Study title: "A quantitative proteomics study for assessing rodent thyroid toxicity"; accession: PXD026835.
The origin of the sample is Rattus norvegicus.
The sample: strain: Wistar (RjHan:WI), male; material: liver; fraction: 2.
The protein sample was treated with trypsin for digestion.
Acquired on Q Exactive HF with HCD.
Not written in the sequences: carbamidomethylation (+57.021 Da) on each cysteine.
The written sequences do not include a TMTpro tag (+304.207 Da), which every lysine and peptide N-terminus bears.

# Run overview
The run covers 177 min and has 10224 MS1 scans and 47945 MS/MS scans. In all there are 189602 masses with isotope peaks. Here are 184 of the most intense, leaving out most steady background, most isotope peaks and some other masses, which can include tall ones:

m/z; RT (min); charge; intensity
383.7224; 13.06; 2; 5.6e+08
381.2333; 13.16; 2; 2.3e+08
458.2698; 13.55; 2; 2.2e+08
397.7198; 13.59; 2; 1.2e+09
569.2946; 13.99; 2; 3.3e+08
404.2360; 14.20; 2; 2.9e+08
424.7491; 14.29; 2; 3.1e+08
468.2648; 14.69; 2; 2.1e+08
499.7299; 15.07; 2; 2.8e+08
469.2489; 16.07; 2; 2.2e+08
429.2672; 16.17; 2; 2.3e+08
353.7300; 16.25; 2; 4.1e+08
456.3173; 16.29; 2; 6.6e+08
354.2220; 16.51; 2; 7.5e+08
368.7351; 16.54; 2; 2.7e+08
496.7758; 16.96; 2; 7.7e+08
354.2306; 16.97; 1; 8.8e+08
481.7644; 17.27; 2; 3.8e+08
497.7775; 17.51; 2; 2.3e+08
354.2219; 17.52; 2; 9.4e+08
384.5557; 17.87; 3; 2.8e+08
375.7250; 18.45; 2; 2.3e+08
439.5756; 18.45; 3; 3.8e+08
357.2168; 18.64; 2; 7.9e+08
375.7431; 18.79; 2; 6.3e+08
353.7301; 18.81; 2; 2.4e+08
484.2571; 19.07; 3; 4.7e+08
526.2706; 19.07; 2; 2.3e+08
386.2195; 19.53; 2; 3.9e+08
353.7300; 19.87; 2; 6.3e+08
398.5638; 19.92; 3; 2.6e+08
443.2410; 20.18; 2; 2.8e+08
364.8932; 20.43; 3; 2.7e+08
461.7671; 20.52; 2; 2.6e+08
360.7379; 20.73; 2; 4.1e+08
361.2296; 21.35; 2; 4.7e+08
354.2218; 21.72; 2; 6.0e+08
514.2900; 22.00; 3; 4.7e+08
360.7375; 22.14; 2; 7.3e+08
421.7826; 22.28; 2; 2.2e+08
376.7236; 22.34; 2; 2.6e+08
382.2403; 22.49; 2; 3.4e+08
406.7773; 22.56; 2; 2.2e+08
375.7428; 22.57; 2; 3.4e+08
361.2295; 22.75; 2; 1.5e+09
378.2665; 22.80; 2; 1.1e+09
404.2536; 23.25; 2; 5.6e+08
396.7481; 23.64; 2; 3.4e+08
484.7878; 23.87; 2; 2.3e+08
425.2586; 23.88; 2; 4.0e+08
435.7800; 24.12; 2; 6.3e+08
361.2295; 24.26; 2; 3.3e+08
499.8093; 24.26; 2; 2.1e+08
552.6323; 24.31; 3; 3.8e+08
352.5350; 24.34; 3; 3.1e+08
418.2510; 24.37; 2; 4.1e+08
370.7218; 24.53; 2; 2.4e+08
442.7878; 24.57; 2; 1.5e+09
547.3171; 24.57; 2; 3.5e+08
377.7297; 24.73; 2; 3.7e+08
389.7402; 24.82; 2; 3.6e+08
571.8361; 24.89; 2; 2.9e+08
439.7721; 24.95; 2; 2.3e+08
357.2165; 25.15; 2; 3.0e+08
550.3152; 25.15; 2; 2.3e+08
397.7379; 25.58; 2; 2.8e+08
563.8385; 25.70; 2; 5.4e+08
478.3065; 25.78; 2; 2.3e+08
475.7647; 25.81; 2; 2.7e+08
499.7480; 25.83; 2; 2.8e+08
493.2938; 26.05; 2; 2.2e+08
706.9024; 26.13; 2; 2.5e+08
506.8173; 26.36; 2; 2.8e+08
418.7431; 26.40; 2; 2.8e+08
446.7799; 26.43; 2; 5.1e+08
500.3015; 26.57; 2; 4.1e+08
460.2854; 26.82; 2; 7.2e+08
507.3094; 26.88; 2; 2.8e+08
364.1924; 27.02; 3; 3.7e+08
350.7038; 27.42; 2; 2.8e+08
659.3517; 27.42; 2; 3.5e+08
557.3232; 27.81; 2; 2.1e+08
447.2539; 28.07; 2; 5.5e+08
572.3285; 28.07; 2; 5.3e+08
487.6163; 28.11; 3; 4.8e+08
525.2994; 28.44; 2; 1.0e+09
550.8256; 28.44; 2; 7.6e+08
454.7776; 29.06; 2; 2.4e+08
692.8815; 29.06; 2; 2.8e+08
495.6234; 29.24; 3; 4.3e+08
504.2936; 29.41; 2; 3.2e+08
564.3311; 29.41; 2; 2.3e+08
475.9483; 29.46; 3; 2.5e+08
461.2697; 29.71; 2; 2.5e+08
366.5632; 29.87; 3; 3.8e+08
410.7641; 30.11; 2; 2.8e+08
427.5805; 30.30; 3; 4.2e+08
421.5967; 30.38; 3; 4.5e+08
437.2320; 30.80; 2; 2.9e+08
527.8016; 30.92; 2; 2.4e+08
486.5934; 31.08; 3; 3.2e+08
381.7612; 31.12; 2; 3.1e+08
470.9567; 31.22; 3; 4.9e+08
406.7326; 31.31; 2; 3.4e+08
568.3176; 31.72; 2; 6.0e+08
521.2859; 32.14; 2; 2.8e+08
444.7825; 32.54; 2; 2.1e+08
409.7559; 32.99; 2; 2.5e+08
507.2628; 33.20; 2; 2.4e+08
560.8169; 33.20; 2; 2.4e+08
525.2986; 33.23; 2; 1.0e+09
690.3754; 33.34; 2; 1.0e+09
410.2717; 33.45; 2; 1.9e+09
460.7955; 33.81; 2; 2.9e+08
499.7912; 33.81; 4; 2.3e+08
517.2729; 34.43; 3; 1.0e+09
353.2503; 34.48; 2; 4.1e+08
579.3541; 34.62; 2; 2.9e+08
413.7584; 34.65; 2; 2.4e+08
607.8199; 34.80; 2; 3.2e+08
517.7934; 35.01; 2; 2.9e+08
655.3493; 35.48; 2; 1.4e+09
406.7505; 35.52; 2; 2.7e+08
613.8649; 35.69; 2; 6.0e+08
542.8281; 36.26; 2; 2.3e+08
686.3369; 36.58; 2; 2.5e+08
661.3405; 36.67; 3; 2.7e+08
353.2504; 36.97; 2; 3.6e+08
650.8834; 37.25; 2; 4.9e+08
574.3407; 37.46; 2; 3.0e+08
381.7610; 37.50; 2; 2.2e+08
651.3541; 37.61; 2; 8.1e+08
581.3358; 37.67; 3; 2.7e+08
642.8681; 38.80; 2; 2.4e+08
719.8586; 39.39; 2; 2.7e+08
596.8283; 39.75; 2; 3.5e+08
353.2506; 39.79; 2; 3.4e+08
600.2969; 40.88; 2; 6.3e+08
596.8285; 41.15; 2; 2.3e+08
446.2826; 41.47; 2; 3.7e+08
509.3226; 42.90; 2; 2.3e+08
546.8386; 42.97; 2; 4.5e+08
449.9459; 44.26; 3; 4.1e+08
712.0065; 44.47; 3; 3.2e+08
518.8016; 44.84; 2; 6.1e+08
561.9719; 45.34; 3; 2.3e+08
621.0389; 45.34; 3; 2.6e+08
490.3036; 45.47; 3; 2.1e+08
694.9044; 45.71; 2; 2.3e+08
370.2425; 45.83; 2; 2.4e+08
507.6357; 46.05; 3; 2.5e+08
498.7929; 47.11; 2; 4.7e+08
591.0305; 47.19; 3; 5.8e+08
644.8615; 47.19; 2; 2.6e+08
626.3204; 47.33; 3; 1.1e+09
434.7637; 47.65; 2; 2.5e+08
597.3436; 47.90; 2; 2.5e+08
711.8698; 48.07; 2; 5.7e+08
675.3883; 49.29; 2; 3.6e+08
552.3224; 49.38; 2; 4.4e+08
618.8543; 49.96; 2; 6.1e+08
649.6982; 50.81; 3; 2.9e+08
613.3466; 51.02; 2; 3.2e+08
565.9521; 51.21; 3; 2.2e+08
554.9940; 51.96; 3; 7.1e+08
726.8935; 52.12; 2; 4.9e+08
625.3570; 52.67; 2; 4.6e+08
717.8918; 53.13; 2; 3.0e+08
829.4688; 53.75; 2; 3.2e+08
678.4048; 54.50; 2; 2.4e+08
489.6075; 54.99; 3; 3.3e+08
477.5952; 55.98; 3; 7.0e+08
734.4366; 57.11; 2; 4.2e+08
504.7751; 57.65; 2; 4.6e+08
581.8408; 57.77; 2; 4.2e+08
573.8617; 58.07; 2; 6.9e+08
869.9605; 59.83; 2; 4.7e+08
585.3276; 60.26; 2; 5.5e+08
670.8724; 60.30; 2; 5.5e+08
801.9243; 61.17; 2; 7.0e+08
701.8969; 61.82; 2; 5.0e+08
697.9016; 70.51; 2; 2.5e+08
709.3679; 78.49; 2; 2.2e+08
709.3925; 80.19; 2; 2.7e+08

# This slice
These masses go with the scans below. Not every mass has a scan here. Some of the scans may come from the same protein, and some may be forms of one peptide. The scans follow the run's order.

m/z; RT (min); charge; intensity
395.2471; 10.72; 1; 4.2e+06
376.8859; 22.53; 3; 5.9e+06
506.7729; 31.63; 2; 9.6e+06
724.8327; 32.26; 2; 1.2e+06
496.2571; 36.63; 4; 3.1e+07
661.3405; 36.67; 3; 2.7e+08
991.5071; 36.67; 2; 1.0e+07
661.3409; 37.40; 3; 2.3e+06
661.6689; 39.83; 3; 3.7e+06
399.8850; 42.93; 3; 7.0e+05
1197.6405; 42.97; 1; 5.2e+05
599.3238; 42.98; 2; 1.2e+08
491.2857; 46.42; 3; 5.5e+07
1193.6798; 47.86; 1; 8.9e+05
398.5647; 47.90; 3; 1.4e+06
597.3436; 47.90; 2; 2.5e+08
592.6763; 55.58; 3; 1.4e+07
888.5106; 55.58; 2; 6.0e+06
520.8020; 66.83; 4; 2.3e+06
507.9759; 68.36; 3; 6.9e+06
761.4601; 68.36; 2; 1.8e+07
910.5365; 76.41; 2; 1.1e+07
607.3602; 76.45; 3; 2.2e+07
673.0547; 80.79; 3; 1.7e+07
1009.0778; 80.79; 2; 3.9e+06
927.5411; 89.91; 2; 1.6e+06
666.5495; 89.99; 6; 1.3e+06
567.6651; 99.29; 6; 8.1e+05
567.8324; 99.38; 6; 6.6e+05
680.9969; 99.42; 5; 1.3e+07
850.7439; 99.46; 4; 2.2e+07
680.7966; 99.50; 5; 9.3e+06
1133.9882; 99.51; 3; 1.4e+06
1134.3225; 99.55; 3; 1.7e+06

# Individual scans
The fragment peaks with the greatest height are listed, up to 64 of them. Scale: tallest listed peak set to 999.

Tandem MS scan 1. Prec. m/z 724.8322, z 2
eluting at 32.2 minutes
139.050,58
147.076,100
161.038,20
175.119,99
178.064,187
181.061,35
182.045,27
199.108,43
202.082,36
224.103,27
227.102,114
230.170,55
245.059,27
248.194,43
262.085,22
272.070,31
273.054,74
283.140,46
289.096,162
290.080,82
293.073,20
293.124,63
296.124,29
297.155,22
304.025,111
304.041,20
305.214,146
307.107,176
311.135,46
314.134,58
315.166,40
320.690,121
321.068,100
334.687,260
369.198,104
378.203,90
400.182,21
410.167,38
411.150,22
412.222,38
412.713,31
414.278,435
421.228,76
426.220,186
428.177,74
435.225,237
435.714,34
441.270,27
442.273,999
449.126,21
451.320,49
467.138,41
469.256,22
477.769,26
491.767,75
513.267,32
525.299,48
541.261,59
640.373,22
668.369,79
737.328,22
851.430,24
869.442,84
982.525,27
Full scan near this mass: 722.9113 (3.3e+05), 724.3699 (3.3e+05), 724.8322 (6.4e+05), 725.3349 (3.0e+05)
Interpretation: HPESNLCCQ
Confidence in the match: firm
Also possible: nothing close
Source protein: Alcohol dehydrogenase 1 (Adh1, P06757)
Annotated peaks: {"147.076": "y(1)", "199.108": "int. PE-CO", "202.082": "int. SN", "227.102": "int. PE", "289.096": "y(2)-H2O", "290.080": "y(2)-NH3", "293.073": "int. CC-CO", "296.124": "int. PES-H2O", "297.155": "int. SNL-H2O", "305.214": "cleaved tag", "307.107": "y(2)", "314.134": "int. PES", "315.166": "int. SNL", "321.068": "int. CC", "369.198": "b(4)-H2O++", "378.203": "b(4)++", "414.278": "a(1)", "426.220": "b(5)-H2O++", "428.177": "int. PESN", "435.225": "b(5)++", "442.273": "b(1)", "449.126": "y(3)-H2O", "467.138": "y(3)", "491.767": "b(6)++", "541.261": "int. PESNL", "640.373": "a(3)", "668.369": "b(3)", "851.430": "b(5)-H2O", "869.442": "b(5)", "982.525": "b(6)"}

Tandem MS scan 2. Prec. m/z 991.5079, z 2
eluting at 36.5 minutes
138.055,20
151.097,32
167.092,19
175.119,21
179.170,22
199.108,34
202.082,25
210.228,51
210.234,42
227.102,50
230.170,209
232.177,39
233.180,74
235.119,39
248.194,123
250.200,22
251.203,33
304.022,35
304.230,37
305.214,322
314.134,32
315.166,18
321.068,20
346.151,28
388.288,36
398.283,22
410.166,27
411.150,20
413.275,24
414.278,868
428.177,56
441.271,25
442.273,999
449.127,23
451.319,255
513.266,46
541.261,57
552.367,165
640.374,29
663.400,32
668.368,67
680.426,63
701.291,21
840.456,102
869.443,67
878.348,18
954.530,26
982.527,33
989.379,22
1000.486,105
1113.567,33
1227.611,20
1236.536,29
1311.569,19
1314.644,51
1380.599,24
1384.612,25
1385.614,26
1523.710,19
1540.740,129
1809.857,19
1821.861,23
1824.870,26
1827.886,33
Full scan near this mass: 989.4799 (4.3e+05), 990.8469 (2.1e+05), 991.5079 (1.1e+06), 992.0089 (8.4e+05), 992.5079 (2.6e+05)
Relative to scan 1, the neutral mass is about 533.35 Da heavier. The peaks in common include scan 1's b(1), b(3), b(5) and b(6). Shifted by that mass: that scan's y(1) to 680.426 (y(3) here), y(2) to 840.456 (y(4) here), y(3) to 1000.486 (y(5) here).
Interpretation: HPESNLCCQTK
Confidence in the match: firm
Also possible: nothing close
Source protein: Alcohol dehydrogenase 1 (Adh1, P06757)
Annotated peaks: {"199.108": "int. PE-CO", "202.082": "int. SN", "227.102": "int. PE", "305.214": "cleaved tag", "314.134": "int. PES", "315.166": "int. SNL", "321.068": "int. CC", "414.278": "a(1)", "428.177": "int. PESN", "442.273": "b(1)", "449.127": "int. CCQ", "451.319": "y(1)", "541.261": "int. PESNL", "552.367": "y(2)", "640.374": "a(3)", "663.400": "y(3)-NH3", "668.368": "b(3)", "680.426": "y(3)", "701.291": "int. PESNLC", "840.456": "y(4)", "869.443": "b(5)", "954.530": "a(6)", "982.527": "b(6)", "1000.486": "y(5)", "1113.567": "y(6)", "1227.611": "y(7)", "1314.644": "y(8)", "1523.710": "y(10)-NH3", "1540.740": "y(10)"}

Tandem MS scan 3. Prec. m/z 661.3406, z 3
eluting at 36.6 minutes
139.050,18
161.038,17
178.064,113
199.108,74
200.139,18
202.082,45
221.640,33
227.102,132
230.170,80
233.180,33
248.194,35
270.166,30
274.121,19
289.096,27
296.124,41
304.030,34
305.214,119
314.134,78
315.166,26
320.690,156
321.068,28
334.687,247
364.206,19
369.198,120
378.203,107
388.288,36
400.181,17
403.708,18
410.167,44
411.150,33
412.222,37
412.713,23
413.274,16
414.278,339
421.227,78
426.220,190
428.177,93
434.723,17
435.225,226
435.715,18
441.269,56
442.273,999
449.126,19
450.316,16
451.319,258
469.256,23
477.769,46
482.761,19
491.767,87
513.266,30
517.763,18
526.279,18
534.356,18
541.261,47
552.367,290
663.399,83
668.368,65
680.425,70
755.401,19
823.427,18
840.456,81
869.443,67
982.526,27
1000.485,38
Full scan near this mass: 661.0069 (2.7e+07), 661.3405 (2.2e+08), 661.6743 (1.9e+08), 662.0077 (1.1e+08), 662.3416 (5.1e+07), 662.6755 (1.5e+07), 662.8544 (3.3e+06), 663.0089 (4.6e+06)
Same neutral mass as scan 2, in a different charge state and at about the same time. The peaks in common include scan 2's b(3), b(5), b(6), y(1), y(2), y(3), y(4) and y(5).
Interpretation: HPESNLCCQTK
Confidence in the match: firm
Also possible: nothing close
Source protein: Alcohol dehydrogenase 1 (Adh1, P06757)
Annotated peaks: {"199.108": "int. PE-CO", "202.082": "int. SN", "221.640": "b(1)++", "227.102": "int. PE", "270.166": "b(2)++", "274.121": "int. LC", "289.096": "int. CQ", "296.124": "int. PES-H2O", "305.214": "cleaved tag", "314.134": "int. PES", "315.166": "int. SNL", "321.068": "int. CC", "334.687": "b(3)++", "369.198": "b(4)-H2O++", "378.203": "b(4)++", "412.222": "y(4)-NH3++", "414.278": "a(1)", "426.220": "b(5)-H2O++", "428.177": "int. PESN", "435.225": "b(5)++", "442.273": "b(1)", "449.126": "int. CCQ", "451.319": "y(1)", "482.761": "b(6)-H2O++", "491.767": "b(6)++", "534.356": "y(2)-H2O", "541.261": "int. PESNL", "552.367": "y(2)", "663.399": "y(3)-NH3", "668.368": "b(3)", "680.425": "y(3)", "755.401": "b(4)", "823.427": "y(4)-NH3", "840.456": "y(4)", "869.443": "b(5)", "982.526": "b(6)", "1000.485": "y(5)"}

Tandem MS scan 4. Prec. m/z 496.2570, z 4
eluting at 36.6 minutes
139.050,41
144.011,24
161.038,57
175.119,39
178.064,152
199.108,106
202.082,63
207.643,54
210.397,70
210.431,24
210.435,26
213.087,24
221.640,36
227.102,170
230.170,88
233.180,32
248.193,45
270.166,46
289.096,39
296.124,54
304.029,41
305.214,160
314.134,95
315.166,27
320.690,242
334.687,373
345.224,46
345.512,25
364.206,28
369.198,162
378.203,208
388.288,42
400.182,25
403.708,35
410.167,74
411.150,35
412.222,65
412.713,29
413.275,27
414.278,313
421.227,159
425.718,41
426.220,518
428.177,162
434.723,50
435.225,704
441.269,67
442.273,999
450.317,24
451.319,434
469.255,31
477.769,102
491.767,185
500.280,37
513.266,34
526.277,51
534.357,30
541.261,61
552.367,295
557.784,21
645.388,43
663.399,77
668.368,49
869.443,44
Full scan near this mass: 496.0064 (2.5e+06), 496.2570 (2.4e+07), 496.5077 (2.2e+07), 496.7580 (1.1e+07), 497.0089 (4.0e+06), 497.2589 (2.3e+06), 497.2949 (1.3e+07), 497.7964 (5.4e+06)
Same neutral mass as scan 3, at another charge and at about the same time. Shared peaks include that scan's b(3), b(3)++, b(4)++, b(5), b(5)++, b(6)++, y(1) and y(2).
Interpretation: HPESNLCCQTK
Confidence in the match: firm
Also possible: nothing close
Source protein: Alcohol dehydrogenase 1 (Adh1, P06757)
Annotated peaks: {"199.108": "int. PE-CO", "202.082": "int. SN", "221.640": "b(1)++", "227.102": "int. PE", "270.166": "b(2)++", "289.096": "int. CQ", "296.124": "int. PES-H2O", "305.214": "cleaved tag", "314.134": "int. PES", "315.166": "int. SNL", "334.687": "b(3)++", "369.198": "b(4)-H2O++", "378.203": "b(4)++", "412.222": "y(4)-NH3++", "414.278": "a(1)", "426.220": "b(5)-H2O++", "428.177": "int. PESN", "435.225": "b(5)++", "442.273": "b(1)", "451.319": "y(1)", "491.767": "b(6)++", "534.357": "y(2)-H2O", "541.261": "int. PESNL", "552.367": "y(2)", "663.399": "y(3)-NH3", "668.368": "b(3)", "869.443": "b(5)"}

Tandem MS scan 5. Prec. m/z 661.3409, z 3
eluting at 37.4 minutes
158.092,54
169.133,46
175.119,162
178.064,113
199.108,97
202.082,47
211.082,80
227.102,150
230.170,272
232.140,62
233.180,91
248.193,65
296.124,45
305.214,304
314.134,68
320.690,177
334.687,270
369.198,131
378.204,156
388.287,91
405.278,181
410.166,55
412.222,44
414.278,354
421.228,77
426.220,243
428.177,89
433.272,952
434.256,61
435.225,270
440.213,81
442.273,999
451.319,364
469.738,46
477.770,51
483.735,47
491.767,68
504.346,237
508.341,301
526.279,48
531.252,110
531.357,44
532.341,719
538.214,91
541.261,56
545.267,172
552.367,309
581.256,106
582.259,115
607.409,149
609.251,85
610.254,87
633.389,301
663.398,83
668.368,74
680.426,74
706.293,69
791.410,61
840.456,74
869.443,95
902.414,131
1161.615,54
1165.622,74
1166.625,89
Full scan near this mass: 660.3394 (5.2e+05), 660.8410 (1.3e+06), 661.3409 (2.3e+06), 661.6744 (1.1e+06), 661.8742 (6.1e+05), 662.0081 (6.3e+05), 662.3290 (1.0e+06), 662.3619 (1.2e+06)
The same neutral mass as scan 2, at another charge. Shared peaks include scan 2's b(1), b(3), b(5), y(1), y(2), y(3) and y(4).
Interpretation: HPESNLCCQTK
Confidence in the match: firm
Also possible: nothing close
Source protein: Alcohol dehydrogenase 1 (Adh1, P06757)
Annotated peaks: {"296.124": "int. PES-H2O", "305.214": "cleaved tag", "314.134": "int. PES", "334.687": "b(3)++", "369.198": "b(4)-H2O++", "378.204": "b(4)++", "412.222": "y(4)-NH3++", "414.278": "a(1)", "426.220": "b(5)-H2O++", "428.177": "int. PESN", "435.225": "b(5)++", "442.273": "b(1)", "451.319": "y(1)", "491.767": "b(6)++", "541.261": "int. PESNL", "552.367": "y(2)", "663.398": "y(3)-NH3", "668.368": "b(3)", "680.426": "y(3)", "840.456": "y(4)", "869.443": "b(5)"}

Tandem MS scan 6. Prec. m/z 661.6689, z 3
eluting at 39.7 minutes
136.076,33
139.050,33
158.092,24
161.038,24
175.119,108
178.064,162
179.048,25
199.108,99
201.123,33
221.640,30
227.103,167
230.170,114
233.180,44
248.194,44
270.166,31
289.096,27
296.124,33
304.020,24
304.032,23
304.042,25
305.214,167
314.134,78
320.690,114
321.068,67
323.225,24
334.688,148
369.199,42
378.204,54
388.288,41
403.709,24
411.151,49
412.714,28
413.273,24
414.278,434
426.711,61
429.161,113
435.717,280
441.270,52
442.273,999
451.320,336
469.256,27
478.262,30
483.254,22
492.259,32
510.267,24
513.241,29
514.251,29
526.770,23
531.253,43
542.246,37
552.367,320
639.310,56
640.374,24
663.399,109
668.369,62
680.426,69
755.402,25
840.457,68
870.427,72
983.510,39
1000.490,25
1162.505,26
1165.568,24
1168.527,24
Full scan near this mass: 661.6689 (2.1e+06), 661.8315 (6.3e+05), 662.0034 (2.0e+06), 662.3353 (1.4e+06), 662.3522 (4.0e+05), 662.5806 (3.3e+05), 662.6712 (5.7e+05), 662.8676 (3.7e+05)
Relative to scan 2, the neutral mass is about 0.98 Da heavier. Recurring here: scan 2's b(1), b(3), y(1), y(2), y(3), y(4) and y(5). Moved by the same mass: scan 2's b(5) to 870.427, b(6) to 983.510.
Interpretation: HPESN[+0.9840]LCCQTK
Confidence in the match: firm
Also possible: nothing close
Source protein: Alcohol dehydrogenase 1 (Adh1, P06757)
Annotated peaks: {"199.108": "int. PE-CO", "221.640": "b(1)++", "227.103": "int. PE", "270.166": "b(2)++", "289.096": "int. CQ", "296.124": "int. PES-H2O", "305.214": "cleaved tag", "314.134": "int. PES", "321.068": "int. CC", "334.688": "b(3)++", "369.199": "b(4)-H2O++", "378.204": "b(4)++", "414.278": "a(1)", "426.711": "b(5)-H2O++", "429.161": "int. PESN[+0.9840]", "435.717": "b(5)++", "442.273": "b(1)", "451.320": "y(1)", "483.254": "b(6)-H2O++", "492.259": "b(6)++", "542.246": "int. PESN[+0.9840]L", "552.367": "y(2)", "640.374": "a(3)", "663.399": "y(3)-NH3", "668.369": "b(3)", "680.426": "y(3)", "755.402": "b(4)", "840.457": "y(4)", "870.427": "b(5)", "983.510": "b(6)", "1000.490": "y(5)"}

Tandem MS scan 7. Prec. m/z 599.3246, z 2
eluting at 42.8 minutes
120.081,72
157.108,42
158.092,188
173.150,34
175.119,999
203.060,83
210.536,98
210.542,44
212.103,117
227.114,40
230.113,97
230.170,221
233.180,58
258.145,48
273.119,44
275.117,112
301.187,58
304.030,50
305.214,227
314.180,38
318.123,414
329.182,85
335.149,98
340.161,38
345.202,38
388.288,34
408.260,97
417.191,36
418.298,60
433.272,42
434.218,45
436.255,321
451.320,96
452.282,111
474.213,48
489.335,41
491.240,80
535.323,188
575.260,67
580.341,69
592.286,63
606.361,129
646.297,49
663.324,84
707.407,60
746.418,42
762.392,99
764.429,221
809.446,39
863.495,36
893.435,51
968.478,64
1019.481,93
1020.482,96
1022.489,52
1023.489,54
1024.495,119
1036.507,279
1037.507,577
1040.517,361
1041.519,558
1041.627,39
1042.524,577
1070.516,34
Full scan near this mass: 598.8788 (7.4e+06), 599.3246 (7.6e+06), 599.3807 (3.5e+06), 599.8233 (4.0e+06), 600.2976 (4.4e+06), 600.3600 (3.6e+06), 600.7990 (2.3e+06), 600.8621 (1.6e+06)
Interpretation: MVATGVCR
Confidence in the match: firm
Also possible: nothing close
Source protein: Alcohol dehydrogenase 1 (Adh1, P06757)
Annotated peaks: {"157.108": "y(1)-H2O", "158.092": "y(1)-NH3", "175.119": "y(1)", "212.103": "int. ATG-H2O", "230.113": "int. ATG", "258.145": "int. TGV", "305.214": "cleaved tag", "318.123": "y(2)-NH3", "329.182": "int. VATG", "335.149": "y(2)", "408.260": "a(1)", "417.191": "y(3)-NH3", "434.218": "y(3)", "436.255": "b(1)", "474.213": "y(4)-NH3", "491.240": "y(4)", "535.323": "b(2)", "575.260": "y(5)-NH3", "592.286": "y(5)", "606.361": "b(3)", "646.297": "y(6)-NH3", "663.324": "y(6)", "707.407": "b(4)", "746.418": "b(5)-H2O", "762.392": "y(7)", "764.429": "b(5)", "863.495": "b(6)"}

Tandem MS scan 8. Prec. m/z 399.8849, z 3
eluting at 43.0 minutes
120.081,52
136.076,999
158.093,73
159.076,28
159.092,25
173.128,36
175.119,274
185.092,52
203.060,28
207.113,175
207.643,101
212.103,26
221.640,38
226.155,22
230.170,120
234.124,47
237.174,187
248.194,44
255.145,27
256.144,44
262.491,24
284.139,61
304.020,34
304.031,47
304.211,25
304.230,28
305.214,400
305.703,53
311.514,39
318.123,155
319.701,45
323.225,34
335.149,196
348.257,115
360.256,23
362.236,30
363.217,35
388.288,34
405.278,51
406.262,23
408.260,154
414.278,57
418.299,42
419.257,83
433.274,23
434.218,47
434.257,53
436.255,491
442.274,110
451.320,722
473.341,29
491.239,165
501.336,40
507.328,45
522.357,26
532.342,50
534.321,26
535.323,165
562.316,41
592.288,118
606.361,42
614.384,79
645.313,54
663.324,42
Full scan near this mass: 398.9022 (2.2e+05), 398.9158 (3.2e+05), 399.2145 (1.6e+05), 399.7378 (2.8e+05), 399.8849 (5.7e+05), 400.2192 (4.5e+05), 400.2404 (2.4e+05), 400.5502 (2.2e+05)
The same neutral mass as scan 7, in a different charge state and at about the same time. Shared peaks include that scan's b(2), b(3), y(1), y(2), y(3), y(4), y(5) and y(6).
Interpretation: MVATGVCR
Confidence in the match: firm
Also possible: nothing close
Source protein: Alcohol dehydrogenase 1 (Adh1, P06757)
Annotated peaks: {"158.093": "y(1)-NH3", "175.119": "y(1)", "305.214": "cleaved tag", "318.123": "y(2)-NH3", "335.149": "y(2)", "408.260": "a(1)", "434.218": "y(3)", "436.255": "b(1)", "491.239": "y(4)", "507.328": "a(2)", "535.323": "b(2)", "592.288": "y(5)", "606.361": "b(3)", "645.313": "y(6)-H2O", "663.324": "y(6)"}

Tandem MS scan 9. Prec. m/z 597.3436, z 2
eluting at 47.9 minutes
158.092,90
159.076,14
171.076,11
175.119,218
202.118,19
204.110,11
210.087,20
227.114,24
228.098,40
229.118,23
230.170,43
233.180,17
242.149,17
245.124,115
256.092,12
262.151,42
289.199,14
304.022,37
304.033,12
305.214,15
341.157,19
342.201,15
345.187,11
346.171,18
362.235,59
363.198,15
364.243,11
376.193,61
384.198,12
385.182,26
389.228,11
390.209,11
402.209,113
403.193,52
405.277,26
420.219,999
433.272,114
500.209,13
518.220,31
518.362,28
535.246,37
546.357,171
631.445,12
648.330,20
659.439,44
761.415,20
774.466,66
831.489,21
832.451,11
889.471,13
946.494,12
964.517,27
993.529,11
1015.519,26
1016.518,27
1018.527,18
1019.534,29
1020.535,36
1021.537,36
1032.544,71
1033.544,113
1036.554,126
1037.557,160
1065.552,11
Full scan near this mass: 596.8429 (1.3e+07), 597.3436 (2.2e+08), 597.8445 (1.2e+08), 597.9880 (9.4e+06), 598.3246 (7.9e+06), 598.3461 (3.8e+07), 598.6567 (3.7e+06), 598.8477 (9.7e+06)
Interpretation: GALLDGTSR
Confidence in the match: firm
Also possible: nothing close
Source protein: Alcohol dehydrogenase 1 (Adh1, P06757)
Annotated peaks: {"158.092": "y(1)-NH3", "159.076": "int. GT", "175.119": "y(1)", "229.118": "int. LD", "245.124": "y(2)-NH3", "262.151": "y(2)", "305.214": "cleaved tag", "342.201": "int. LLD", "345.187": "y(3)-H2O", "346.171": "y(3)-NH3", "362.235": "b(1)", "363.198": "y(3)", "402.209": "y(4)-H2O", "403.193": "y(4)-NH3", "405.277": "a(2)", "420.219": "y(4)", "433.272": "b(2)", "518.220": "y(5)-NH3", "518.362": "a(3)", "535.246": "y(5)", "546.357": "b(3)", "631.445": "a(4)", "648.330": "y(6)", "659.439": "b(4)", "761.415": "y(7)", "774.466": "b(5)", "831.489": "b(6)", "832.451": "y(8)"}

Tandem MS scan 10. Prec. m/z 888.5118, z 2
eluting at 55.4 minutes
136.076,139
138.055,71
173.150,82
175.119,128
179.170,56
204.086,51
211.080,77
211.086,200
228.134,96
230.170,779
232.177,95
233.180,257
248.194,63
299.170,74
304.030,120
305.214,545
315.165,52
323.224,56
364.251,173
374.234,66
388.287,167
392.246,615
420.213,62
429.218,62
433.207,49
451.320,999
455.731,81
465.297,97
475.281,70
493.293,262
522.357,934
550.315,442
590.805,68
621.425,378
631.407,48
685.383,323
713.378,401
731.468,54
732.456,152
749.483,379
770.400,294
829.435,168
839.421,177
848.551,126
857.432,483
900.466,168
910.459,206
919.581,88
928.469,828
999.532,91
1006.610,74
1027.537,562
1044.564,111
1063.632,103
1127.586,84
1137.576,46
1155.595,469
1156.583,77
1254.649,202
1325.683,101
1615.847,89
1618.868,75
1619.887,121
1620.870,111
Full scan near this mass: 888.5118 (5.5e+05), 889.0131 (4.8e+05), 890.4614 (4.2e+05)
Interpretation: STGYGSAVQVAK
Confidence in the match: firm
Also possible: nothing close
Source protein: Alcohol dehydrogenase 1 (Adh1, P06757)
Annotated peaks: {"136.076": "imm(Y)", "228.134": "int. VQ", "299.170": "int. AVQ", "305.214": "cleaved tag", "315.165": "int. GSAV", "364.251": "a(1)", "392.246": "b(1)", "451.320": "y(1)", "465.297": "a(2)", "475.281": "b(2)-H2O", "493.293": "b(2)", "522.357": "y(2)", "550.315": "b(3)", "621.425": "y(3)", "685.383": "a(4)", "713.378": "b(4)", "731.468": "y(4)-H2O", "732.456": "y(4)-NH3", "749.483": "y(4)", "770.400": "b(5)", "829.435": "a(6)", "839.421": "b(6)-H2O", "848.551": "y(5)", "857.432": "b(6)", "910.459": "b(7)-H2O", "919.581": "y(6)", "928.469": "b(7)", "1027.537": "b(8)", "1063.632": "y(8)", "1137.576": "b(9)-H2O", "1155.595": "b(9)"}

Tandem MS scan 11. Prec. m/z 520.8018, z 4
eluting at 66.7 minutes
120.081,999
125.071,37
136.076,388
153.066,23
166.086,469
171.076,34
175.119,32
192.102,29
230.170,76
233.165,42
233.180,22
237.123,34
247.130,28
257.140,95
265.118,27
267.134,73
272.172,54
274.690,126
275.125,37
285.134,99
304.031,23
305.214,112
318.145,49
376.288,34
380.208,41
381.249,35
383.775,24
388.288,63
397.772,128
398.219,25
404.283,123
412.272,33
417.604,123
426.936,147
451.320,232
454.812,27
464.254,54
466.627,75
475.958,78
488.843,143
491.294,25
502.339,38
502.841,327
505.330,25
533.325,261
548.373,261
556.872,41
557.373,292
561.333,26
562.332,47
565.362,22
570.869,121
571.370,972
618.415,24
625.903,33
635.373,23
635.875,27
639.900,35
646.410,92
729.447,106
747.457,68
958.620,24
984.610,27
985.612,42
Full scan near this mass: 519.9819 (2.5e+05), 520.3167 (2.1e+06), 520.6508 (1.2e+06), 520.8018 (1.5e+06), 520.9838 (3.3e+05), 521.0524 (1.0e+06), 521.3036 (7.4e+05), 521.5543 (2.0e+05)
Interpretation: GKPIHHFISTSTF
Confidence in the match: firm
Also possible: nothing close
Source protein: Alcohol dehydrogenase 1 (Adh1, P06757)
Annotated peaks: {"120.081": "imm(F)", "166.086": "y(1)", "247.130": "int. HH-CO", "257.140": "int. HF-CO", "267.134": "y(2)", "275.125": "int. HH", "285.134": "int. HF", "305.214": "cleaved tag", "381.249": "b(5)+++", "397.772": "b(2)++", "398.219": "int. HFI", "426.936": "b(6)+++", "475.958": "b(7)+++", "502.841": "b(4)++", "571.370": "b(5)++", "639.900": "b(6)++"}

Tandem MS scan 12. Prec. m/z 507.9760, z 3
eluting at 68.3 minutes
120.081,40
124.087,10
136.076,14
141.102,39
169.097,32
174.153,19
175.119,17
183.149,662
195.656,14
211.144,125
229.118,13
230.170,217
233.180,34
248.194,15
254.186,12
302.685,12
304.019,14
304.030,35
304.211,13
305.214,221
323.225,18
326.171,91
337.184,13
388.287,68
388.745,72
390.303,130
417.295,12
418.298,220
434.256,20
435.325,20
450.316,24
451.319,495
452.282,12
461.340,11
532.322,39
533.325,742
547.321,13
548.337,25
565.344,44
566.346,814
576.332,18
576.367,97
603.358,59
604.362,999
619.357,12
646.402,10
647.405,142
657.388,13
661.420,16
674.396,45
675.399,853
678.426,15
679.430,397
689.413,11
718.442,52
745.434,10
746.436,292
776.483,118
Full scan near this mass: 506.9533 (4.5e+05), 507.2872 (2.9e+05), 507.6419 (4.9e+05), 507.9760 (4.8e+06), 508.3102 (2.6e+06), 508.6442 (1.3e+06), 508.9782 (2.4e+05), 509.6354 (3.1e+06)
Interpretation: IDAAAPLDK
Confidence in the match: firm
Also possible: nothing close
Source protein: Alcohol dehydrogenase 1 (Adh1, P06757)
Annotated peaks: {"141.102": "int. AP-CO", "169.097": "int. AP", "183.149": "int. PL-CO", "211.144": "int. PL", "229.118": "int. LD", "305.214": "cleaved tag", "326.171": "int. PLD", "388.745": "y(4)++", "390.303": "a(1)", "418.298": "b(1)", "451.319": "y(1)", "533.325": "b(2)", "548.337": "y(2)-H2O", "566.346": "y(2)", "576.367": "a(3)", "604.362": "b(3)", "647.405": "a(4)", "657.388": "b(4)-H2O", "661.420": "y(3)-H2O", "675.399": "b(4)", "679.430": "y(3)", "718.442": "a(5)", "746.436": "b(5)", "776.483": "y(4)"}

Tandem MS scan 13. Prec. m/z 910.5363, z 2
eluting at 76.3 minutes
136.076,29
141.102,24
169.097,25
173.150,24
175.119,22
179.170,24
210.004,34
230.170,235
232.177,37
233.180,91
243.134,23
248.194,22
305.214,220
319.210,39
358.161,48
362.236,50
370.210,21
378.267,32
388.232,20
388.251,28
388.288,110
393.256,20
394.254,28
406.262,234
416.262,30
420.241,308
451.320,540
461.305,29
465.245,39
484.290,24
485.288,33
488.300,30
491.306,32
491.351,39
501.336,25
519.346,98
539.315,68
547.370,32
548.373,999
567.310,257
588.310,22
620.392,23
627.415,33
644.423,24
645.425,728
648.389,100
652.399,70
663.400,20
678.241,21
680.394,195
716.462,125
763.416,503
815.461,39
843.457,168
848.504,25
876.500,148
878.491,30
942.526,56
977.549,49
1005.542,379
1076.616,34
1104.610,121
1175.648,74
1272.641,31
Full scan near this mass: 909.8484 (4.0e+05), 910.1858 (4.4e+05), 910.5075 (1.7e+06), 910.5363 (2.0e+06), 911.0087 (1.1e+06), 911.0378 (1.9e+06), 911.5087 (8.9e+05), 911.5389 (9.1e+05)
Interpretation: TIEDIEVAPPK
Confidence in the match: firm
Also possible: nothing close
Source protein: Alcohol dehydrogenase 1 (Adh1, P06757)
Annotated peaks: {"141.102": "int. AP-CO", "169.097": "int. AP", "243.134": "int. IE", "305.214": "cleaved tag", "358.161": "int. IED", "378.267": "a(1)", "406.262": "b(1)", "451.320": "y(1)", "491.351": "a(2)", "501.336": "b(2)-H2O", "519.346": "b(2)", "548.373": "y(2)", "620.392": "a(3)", "627.415": "y(3)-H2O", "645.425": "y(3)", "648.389": "b(3)", "716.462": "y(4)", "763.416": "b(4)", "848.504": "a(5)", "876.500": "b(5)", "977.549": "a(6)", "1005.542": "b(6)", "1076.616": "a(7)", "1104.610": "b(7)", "1175.648": "b(8)"}

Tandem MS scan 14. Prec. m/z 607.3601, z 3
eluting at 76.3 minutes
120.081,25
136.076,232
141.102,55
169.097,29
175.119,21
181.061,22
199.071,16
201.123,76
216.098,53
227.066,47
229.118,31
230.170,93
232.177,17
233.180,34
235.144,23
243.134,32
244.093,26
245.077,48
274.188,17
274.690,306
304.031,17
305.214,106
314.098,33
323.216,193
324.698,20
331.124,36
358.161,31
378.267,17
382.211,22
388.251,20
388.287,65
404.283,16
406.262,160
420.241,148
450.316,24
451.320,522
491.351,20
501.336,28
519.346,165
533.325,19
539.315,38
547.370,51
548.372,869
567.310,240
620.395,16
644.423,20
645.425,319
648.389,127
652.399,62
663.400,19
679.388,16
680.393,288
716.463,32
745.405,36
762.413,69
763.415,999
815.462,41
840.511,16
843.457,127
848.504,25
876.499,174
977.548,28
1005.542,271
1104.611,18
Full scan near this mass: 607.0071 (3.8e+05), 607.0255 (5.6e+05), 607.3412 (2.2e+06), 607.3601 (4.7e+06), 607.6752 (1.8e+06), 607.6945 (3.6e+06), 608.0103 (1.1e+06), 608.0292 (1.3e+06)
Same neutral mass as scan 13, at another charge and at about the same time. Shared peaks include that scan's b(4), b(5), b(6), b(7), y(1), y(2), y(3) and y(4).
Interpretation: TIEDIEVAPPK
Confidence in the match: firm
Also possible: nothing close
Source protein: Alcohol dehydrogenase 1 (Adh1, P06757)
Annotated peaks: {"141.102": "int. AP-CO", "169.097": "int. AP", "201.123": "int. DI-CO", "227.066": "int. ED-H2O", "229.118": "int. DI", "243.134": "int. IE", "245.077": "int. ED", "274.690": "y(2)++", "305.214": "cleaved tag", "323.216": "y(3)++", "358.161": "int. IED", "378.267": "a(1)", "406.262": "b(1)", "451.320": "y(1)", "491.351": "a(2)", "501.336": "b(2)-H2O", "519.346": "b(2)", "548.372": "y(2)", "620.395": "a(3)", "645.425": "y(3)", "648.389": "b(3)", "716.463": "y(4)", "745.405": "b(4)-H2O", "763.415": "b(4)", "848.504": "a(5)", "876.499": "b(5)", "977.548": "a(6)", "1005.542": "b(6)", "1104.611": "b(7)"}

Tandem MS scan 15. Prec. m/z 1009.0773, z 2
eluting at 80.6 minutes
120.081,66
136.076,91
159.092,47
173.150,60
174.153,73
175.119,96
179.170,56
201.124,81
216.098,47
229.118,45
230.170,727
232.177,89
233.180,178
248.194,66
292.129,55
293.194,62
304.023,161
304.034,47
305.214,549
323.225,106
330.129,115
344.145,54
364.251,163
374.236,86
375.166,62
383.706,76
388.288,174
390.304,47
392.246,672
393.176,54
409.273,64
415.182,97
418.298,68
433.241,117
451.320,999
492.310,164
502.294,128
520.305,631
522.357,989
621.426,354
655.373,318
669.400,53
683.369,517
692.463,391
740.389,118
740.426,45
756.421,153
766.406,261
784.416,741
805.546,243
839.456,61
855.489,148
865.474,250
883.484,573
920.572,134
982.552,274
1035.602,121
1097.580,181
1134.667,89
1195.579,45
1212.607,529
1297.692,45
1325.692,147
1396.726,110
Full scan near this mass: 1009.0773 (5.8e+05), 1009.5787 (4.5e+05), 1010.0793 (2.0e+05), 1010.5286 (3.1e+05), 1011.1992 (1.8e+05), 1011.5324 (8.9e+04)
Interpretation: SQYTVVDDIAVAK
Confidence in the match: firm
Also possible: nothing close
Source protein: Alcohol dehydrogenase 1 (Adh1, P06757)
Annotated peaks: {"136.076": "imm(Y)", "201.124": "int. TV", "229.118": "int. DI", "292.129": "int. QY", "305.214": "cleaved tag", "330.129": "int. VDD", "344.145": "int. DDI", "364.251": "a(1)", "375.166": "int. QYT-H2O", "392.246": "b(1)", "393.176": "int. QYT", "415.182": "int. DDIA", "451.320": "y(1)", "492.310": "a(2)", "502.294": "b(2)-H2O", "520.305": "b(2)", "522.357": "y(2)", "621.426": "y(3)", "655.373": "a(3)", "683.369": "b(3)", "692.463": "y(4)", "740.426": "y(11)-H2O++", "756.421": "a(4)", "766.406": "b(4)-H2O", "784.416": "b(4)", "805.546": "y(5)", "855.489": "a(5)", "865.474": "b(5)-H2O", "883.484": "b(5)", "920.572": "y(6)", "982.552": "b(6)", "1035.602": "y(7)", "1097.580": "b(7)", "1134.667": "y(8)", "1195.579": "b(8)-NH3", "1212.607": "b(8)", "1297.692": "a(9)", "1325.692": "b(9)", "1396.726": "b(10)"}

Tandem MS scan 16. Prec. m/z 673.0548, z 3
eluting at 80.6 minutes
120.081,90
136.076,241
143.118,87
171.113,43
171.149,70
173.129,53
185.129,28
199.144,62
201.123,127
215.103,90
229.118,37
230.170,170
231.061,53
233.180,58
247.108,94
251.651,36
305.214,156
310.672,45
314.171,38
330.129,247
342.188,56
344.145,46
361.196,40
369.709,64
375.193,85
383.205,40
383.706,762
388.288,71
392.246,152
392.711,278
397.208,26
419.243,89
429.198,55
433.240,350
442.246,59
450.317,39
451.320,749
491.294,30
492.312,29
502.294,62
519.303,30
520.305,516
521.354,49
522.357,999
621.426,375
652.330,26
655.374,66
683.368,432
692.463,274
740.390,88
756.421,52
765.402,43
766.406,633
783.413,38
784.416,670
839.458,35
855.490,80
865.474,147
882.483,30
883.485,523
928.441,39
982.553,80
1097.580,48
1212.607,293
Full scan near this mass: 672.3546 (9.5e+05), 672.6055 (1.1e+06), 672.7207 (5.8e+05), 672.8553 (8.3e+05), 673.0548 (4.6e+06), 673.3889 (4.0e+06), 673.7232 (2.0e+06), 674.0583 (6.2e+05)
The same neutral mass as scan 15, in a different charge state and at about the same time. Recurring here: that scan's b(5), b(6), b(7), b(8), y(1), y(2), y(3) and y(4).
Interpretation: SQYTVVDDIAVAK
Confidence in the match: firm
Also possible: nothing close
Source protein: Alcohol dehydrogenase 1 (Adh1, P06757)
Annotated peaks: {"136.076": "imm(Y)", "143.118": "int. AV-CO", "171.113": "int. AV", "171.149": "int. VV-CO", "173.129": "int. TV-CO", "185.129": "int. IA", "199.144": "int. VV", "201.123": "int. TV", "215.103": "int. VD", "229.118": "int. DI", "231.061": "int. DD", "305.214": "cleaved tag", "314.171": "int. VVD", "330.129": "int. VDD", "344.145": "int. DDI", "392.246": "b(1)", "429.198": "int. VVDD", "451.320": "y(1)", "492.312": "a(2)", "502.294": "b(2)-H2O", "520.305": "b(2)", "522.357": "y(2)", "621.426": "y(3)", "655.374": "a(3)", "683.368": "b(3)", "692.463": "y(4)", "756.421": "a(4)", "766.406": "b(4)-H2O", "784.416": "b(4)", "855.490": "a(5)", "865.474": "b(5)-H2O", "883.485": "b(5)", "982.553": "b(6)", "1097.580": "b(7)", "1212.607": "b(8)"}

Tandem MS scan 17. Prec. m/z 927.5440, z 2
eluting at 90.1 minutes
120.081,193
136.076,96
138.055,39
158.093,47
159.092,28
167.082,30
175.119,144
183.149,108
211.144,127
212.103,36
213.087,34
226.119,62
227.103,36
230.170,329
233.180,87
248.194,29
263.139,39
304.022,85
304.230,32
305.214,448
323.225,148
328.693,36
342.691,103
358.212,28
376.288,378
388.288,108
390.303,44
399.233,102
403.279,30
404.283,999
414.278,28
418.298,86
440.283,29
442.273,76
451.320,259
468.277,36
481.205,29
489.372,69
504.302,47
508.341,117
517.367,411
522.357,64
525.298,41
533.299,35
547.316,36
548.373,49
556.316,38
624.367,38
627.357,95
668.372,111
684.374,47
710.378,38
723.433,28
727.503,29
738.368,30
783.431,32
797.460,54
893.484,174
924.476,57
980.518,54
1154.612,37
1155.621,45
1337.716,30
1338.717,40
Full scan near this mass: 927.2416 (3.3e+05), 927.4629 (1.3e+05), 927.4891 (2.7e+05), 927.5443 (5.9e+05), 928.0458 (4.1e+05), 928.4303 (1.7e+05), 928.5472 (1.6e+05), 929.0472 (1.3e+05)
Interpretation: VIPLFSPQCGK
Confidence in the match: firm
Also possible: nothing close
Source protein: Alcohol dehydrogenase 1 (Adh1, P06757)
Annotated peaks: {"120.081": "imm(F)", "183.149": "int. IP-CO", "211.144": "int. IP", "226.119": "int. PQ", "305.214": "cleaved tag", "358.212": "int. PLF", "376.288": "a(1)", "404.283": "b(1)", "451.320": "y(1)", "489.372": "a(2)", "508.341": "y(2)", "517.367": "b(2)", "668.372": "y(3)", "727.503": "b(4)", "893.484": "y(5)", "980.518": "y(6)", "1337.716": "y(9)", "1338.717": "y(9) isotope"}

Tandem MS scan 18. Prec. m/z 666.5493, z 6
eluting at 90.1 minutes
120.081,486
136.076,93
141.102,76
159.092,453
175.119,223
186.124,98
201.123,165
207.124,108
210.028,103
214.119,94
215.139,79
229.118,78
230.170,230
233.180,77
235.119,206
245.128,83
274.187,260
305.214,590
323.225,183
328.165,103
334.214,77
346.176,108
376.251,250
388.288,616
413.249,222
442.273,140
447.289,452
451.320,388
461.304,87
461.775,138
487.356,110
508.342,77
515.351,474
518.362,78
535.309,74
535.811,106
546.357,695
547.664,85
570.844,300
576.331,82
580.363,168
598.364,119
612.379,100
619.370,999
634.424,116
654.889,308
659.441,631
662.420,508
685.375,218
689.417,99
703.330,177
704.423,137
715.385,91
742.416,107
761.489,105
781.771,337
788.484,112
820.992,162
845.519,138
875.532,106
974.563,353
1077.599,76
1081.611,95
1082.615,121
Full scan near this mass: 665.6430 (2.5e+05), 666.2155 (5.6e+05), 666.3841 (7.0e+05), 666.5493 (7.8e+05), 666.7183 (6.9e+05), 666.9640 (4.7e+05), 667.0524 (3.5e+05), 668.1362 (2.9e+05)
Interpretation: AAVLWEPHKPFTIEDIEVAPPKAHEVR with an M+2 precursor
Confidence in the match: firm
Also possible: nothing close
Source protein: Alcohol dehydrogenase 1 (Adh1, P06757)
Annotated peaks: {"120.081": "imm(F)", "159.092": "imm(W)", "175.119": "y(1)", "201.123": "int. DI-CO", "207.124": "int. PH-CO", "215.139": "int. TI", "229.118": "int. DI", "235.119": "int. PH", "245.128": "int. PF", "274.187": "y(2)", "305.214": "cleaved tag", "328.165": "int. PFT-H2O", "346.176": "int. PFT", "376.251": "b(1)", "413.249": "y(8)+++", "447.289": "b(2)", "518.362": "a(3)", "546.357": "b(3)", "547.664": "b(9)+++", "570.844": "y(7)++", "619.370": "y(8)++", "654.889": "y(9)++", "659.441": "b(4)", "703.330": "int. PFTIED", "704.423": "y(10)++", "781.771": "b(15)+++", "820.992": "b(9)++", "845.519": "b(5)", "974.563": "b(6)"}

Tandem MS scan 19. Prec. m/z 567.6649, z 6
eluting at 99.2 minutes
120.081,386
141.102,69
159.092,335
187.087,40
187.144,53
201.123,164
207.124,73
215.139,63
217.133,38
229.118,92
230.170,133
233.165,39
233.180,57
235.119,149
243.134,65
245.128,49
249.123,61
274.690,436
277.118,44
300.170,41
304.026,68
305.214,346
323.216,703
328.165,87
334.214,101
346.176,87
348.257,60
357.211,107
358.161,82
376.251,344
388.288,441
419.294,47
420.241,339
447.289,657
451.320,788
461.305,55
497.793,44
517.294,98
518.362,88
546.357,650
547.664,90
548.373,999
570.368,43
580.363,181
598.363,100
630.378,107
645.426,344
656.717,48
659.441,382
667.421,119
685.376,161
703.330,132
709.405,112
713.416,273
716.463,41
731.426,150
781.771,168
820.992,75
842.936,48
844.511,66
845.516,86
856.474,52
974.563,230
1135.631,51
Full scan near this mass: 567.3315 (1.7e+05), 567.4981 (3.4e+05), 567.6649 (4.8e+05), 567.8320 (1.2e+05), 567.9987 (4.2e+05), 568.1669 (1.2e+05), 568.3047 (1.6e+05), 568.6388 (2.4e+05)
Interpretation: AAVLWEPHKPFTIEDIEVAPPK with an M+1 precursor
Confidence in the match: firm
Also possible: nothing close
Source protein: Alcohol dehydrogenase 1 (Adh1, P06757)
Annotated peaks: {"120.081": "imm(F)", "159.092": "imm(W)", "187.144": "int. TI-CO", "201.123": "int. DI-CO", "207.124": "int. PH-CO", "215.139": "int. TI", "217.133": "int. PF-CO", "229.118": "int. DI", "235.119": "int. PH", "243.134": "int. IE", "245.128": "int. PF", "249.123": "int. FT", "274.690": "y(2)++", "300.170": "int. LW", "305.214": "cleaved tag", "323.216": "y(3)++", "328.165": "int. PFT-H2O", "346.176": "int. PFT", "348.257": "a(1)", "358.161": "int. IED", "376.251": "b(1)", "419.294": "a(2)", "447.289": "b(2)", "451.320": "y(1)", "518.362": "a(3)", "546.357": "b(3)", "547.664": "b(9)+++", "548.373": "y(2)", "570.368": "int. HK", "645.426": "y(3)", "659.441": "b(4)", "667.421": "int. PHK", "703.330": "int. PFTIED", "716.463": "y(4)", "731.426": "y(14)+++", "781.771": "b(15)+++", "820.992": "b(9)++", "845.516": "b(5)", "974.563": "b(6)"}

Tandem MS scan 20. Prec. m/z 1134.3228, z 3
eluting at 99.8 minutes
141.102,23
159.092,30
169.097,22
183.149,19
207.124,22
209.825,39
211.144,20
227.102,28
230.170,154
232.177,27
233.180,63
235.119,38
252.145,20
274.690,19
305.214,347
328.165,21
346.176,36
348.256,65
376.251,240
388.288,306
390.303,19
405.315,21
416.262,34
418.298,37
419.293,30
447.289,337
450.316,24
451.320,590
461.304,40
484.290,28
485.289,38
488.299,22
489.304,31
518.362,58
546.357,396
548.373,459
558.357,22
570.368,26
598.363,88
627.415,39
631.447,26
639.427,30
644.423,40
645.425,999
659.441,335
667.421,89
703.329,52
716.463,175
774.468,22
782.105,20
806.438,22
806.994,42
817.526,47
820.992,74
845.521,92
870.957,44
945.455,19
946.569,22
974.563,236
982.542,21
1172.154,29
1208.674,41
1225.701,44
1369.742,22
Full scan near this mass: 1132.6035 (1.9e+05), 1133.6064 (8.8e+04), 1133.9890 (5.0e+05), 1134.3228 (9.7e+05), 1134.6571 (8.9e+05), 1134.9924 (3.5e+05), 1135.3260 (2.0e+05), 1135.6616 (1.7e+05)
Interpretation: AAVLWEPHKPFTIEDIEVAPPK with an M+1 precursor
Confidence in the match: firm
Also possible: nothing close
Source protein: Alcohol dehydrogenase 1 (Adh1, P06757)
Annotated peaks: {"141.102": "int. AP-CO", "159.092": "imm(W)", "169.097": "int. AP", "207.124": "int. PH-CO", "227.102": "int. EP", "235.119": "int. PH", "274.690": "y(2)++", "305.214": "cleaved tag", "328.165": "int. PFT-H2O", "346.176": "int. PFT", "348.256": "a(1)", "376.251": "b(1)", "419.293": "a(2)", "447.289": "b(2)", "451.320": "y(1)", "518.362": "a(3)", "546.357": "b(3)", "548.373": "y(2)", "570.368": "int. HK", "627.415": "y(3)-H2O", "631.447": "a(4)", "645.425": "y(3)", "659.441": "b(4)", "667.421": "int. PHK", "703.329": "int. PFTIED", "716.463": "y(4)", "817.526": "a(5)", "820.992": "b(9)++", "845.521": "b(5)", "946.569": "a(6)", "974.563": "b(6)", "1172.154": "b(15)++", "1208.674": "b(8)"}

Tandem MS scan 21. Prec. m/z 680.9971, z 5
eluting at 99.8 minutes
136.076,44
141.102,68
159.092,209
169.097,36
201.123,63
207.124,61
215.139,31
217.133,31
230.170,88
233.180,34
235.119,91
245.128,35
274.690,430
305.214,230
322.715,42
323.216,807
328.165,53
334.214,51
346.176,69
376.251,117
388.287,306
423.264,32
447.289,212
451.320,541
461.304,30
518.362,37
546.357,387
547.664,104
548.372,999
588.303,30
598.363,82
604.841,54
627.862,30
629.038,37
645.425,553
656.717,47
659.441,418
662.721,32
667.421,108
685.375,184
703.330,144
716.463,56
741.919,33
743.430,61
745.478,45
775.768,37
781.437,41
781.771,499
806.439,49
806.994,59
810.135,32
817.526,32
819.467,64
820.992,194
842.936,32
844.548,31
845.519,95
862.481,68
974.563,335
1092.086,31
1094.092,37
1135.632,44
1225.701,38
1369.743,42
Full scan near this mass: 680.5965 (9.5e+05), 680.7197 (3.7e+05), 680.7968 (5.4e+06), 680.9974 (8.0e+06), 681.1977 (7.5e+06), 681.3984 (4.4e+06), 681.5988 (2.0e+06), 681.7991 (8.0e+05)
Interpretation: AAVLWEPHKPFTIEDIEVAPPK with an M+1 precursor
Confidence in the match: firm
Also possible: nothing close
Source protein: Alcohol dehydrogenase 1 (Adh1, P06757)
Annotated peaks: {"141.102": "int. AP-CO", "159.092": "imm(W)", "169.097": "int. AP", "207.124": "int. PH-CO", "215.139": "int. TI", "217.133": "int. PF-CO", "235.119": "int. PH", "245.128": "int. PF", "274.690": "y(2)++", "305.214": "cleaved tag", "323.216": "y(3)++", "328.165": "int. PFT-H2O", "346.176": "int. PFT", "376.251": "b(1)", "447.289": "b(2)", "451.320": "y(1)", "518.362": "a(3)", "546.357": "b(3)", "547.664": "b(9)+++", "548.372": "y(2)", "588.303": "int. PFTIE", "604.841": "b(8)++", "629.038": "b(11)+++", "645.425": "y(3)", "659.441": "b(4)", "662.721": "b(12)+++", "667.421": "int. PHK", "703.330": "int. PFTIED", "716.463": "y(4)", "743.430": "b(14)+++", "781.771": "b(15)+++", "817.526": "a(5)", "819.467": "b(16)+++", "820.992": "b(9)++", "845.519": "b(5)", "862.481": "b(17)+++", "974.563": "b(6)"}

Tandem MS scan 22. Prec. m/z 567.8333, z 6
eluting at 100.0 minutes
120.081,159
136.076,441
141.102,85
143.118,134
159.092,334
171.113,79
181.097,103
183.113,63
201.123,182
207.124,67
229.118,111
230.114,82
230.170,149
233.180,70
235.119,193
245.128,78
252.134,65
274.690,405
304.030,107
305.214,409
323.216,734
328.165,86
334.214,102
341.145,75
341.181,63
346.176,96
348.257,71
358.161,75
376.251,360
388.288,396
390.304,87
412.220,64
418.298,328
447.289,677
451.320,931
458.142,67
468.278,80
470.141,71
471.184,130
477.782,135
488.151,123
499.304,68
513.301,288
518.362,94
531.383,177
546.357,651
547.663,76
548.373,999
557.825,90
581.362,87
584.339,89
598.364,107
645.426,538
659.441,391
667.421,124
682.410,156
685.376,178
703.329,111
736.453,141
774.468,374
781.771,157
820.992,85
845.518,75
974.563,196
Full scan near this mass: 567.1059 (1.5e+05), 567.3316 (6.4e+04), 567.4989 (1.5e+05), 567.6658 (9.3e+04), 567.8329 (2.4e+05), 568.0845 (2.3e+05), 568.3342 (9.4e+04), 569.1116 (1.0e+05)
Interpretation: AAVLWEPHKPFTIEDIEVAPPK with an M+2 precursor
Confidence in the match: firm
Also possible: nothing close
Source protein: Alcohol dehydrogenase 1 (Adh1, P06757)
Annotated peaks: {"120.081": "imm(F)", "143.118": "int. AV-CO", "159.092": "imm(W)", "171.113": "int. AV", "201.123": "int. DI-CO", "207.124": "int. PH-CO", "229.118": "int. DI", "235.119": "int. PH", "245.128": "int. PF", "274.690": "y(2)++", "305.214": "cleaved tag", "323.216": "y(3)++", "328.165": "int. PFT-H2O", "346.176": "int. PFT", "348.257": "a(1)", "358.161": "int. IED", "376.251": "b(1)", "447.289": "b(2)", "451.320": "y(1)", "518.362": "a(3)", "546.357": "b(3)", "547.663": "b(9)+++", "548.373": "y(2)", "645.426": "y(3)", "659.441": "b(4)", "667.421": "int. PHK", "703.329": "int. PFTIED", "781.771": "b(15)+++", "820.992": "b(9)++", "845.518": "b(5)", "974.563": "b(6)"}

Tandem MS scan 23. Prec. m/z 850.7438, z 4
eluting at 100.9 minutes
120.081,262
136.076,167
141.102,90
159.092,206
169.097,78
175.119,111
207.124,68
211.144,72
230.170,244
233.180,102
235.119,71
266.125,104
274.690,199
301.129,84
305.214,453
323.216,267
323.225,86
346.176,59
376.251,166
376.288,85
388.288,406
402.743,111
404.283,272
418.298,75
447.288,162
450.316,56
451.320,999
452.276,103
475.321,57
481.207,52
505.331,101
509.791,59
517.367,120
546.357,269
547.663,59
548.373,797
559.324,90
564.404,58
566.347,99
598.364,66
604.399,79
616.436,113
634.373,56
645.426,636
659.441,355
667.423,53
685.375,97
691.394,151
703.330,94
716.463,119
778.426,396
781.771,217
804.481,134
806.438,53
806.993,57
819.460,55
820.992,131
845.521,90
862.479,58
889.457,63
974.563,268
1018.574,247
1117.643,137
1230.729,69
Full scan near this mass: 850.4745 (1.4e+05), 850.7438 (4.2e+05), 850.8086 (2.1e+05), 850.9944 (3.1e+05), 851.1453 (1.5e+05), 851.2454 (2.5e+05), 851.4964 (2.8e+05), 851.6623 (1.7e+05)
Relative to scan 14, the neutral mass is about 1579.89 Da heavier. The peaks in common include scan 14's y(1), y(2), y(2)++, y(3), y(3)++ and y(4).
Interpretation: AAVLWEPHKPFTIEDIEVAPPK
Confidence in the match: firm
Also possible: nothing close
Source protein: Alcohol dehydrogenase 1 (Adh1, P06757)
Annotated peaks: {"120.081": "imm(F)", "141.102": "int. AP-CO", "159.092": "imm(W)", "169.097": "int. AP", "207.124": "int. PH-CO", "235.119": "int. PH", "274.690": "y(2)++", "305.214": "cleaved tag", "323.216": "y(3)++", "346.176": "int. PFT", "376.251": "b(1)", "447.288": "b(2)", "451.320": "y(1)", "546.357": "b(3)", "547.663": "b(9)+++", "548.373": "y(2)", "645.426": "y(3)", "659.441": "b(4)", "667.423": "int. PHK", "703.330": "int. PFTIED", "716.463": "y(4)", "781.771": "b(15)+++", "819.460": "b(16)+++", "820.992": "b(9)++", "845.521": "b(5)", "862.479": "b(17)+++", "974.563": "b(6)"}

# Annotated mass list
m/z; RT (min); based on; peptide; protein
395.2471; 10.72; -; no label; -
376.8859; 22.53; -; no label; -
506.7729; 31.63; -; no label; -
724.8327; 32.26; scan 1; HPESNLCCQ; Adh1
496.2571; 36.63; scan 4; HPESNLCCQTK; Adh1
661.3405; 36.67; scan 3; HPESNLCCQTK; Adh1
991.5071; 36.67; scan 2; HPESNLCCQTK; Adh1
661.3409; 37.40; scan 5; HPESNLCCQTK; Adh1
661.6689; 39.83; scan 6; HPESN[+0.9840]LCCQTK; Adh1
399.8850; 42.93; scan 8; MVATGVCR; Adh1
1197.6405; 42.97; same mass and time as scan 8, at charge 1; MVATGVCR; Adh1
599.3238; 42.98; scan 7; MVATGVCR; Adh1
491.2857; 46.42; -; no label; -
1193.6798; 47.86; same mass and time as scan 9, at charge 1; GALLDGTSR; Adh1
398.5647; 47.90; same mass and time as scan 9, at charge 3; GALLDGTSR; Adh1
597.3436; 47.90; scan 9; GALLDGTSR; Adh1
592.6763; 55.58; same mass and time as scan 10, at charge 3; STGYGSAVQVAK; Adh1
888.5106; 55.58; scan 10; STGYGSAVQVAK; Adh1
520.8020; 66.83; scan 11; GKPIHHFISTSTF; Adh1
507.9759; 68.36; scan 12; IDAAAPLDK; Adh1
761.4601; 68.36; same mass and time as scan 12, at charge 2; IDAAAPLDK; Adh1
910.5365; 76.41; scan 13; TIEDIEVAPPK; Adh1
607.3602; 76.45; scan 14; TIEDIEVAPPK; Adh1
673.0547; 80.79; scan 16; SQYTVVDDIAVAK; Adh1
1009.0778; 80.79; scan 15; SQYTVVDDIAVAK; Adh1
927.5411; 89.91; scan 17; VIPLFSPQCGK; Adh1
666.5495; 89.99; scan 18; AAVLWEPHKPFTIEDIEVAPPKAHEVR with an M+2 precursor; Adh1
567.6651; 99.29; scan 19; AAVLWEPHKPFTIEDIEVAPPK with an M+1 precursor; Adh1
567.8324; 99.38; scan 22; AAVLWEPHKPFTIEDIEVAPPK with an M+2 precursor; Adh1
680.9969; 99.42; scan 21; AAVLWEPHKPFTIEDIEVAPPK with an M+1 precursor; Adh1
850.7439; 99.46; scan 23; AAVLWEPHKPFTIEDIEVAPPK; Adh1
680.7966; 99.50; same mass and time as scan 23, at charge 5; AAVLWEPHKPFTIEDIEVAPPK; Adh1
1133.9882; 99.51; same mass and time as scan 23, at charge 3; AAVLWEPHKPFTIEDIEVAPPK; Adh1
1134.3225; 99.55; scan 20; AAVLWEPHKPFTIEDIEVAPPK with an M+1 precursor; Adh1

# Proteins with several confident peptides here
- Scans 1, 2, 3, 4, 5, 6, 7, 8, 9, 10, 11, 12, 13, 14, 15, 16, 17, 18, 19, 20, 21, 22 and 23: 12 peptides of Alcohol dehydrogenase 1 (Adh1, P06757). These scans cover residues 12-38, 41-48, 90-100, 106-116, 123-131, 136-170 and 179-190 of its 376 residues.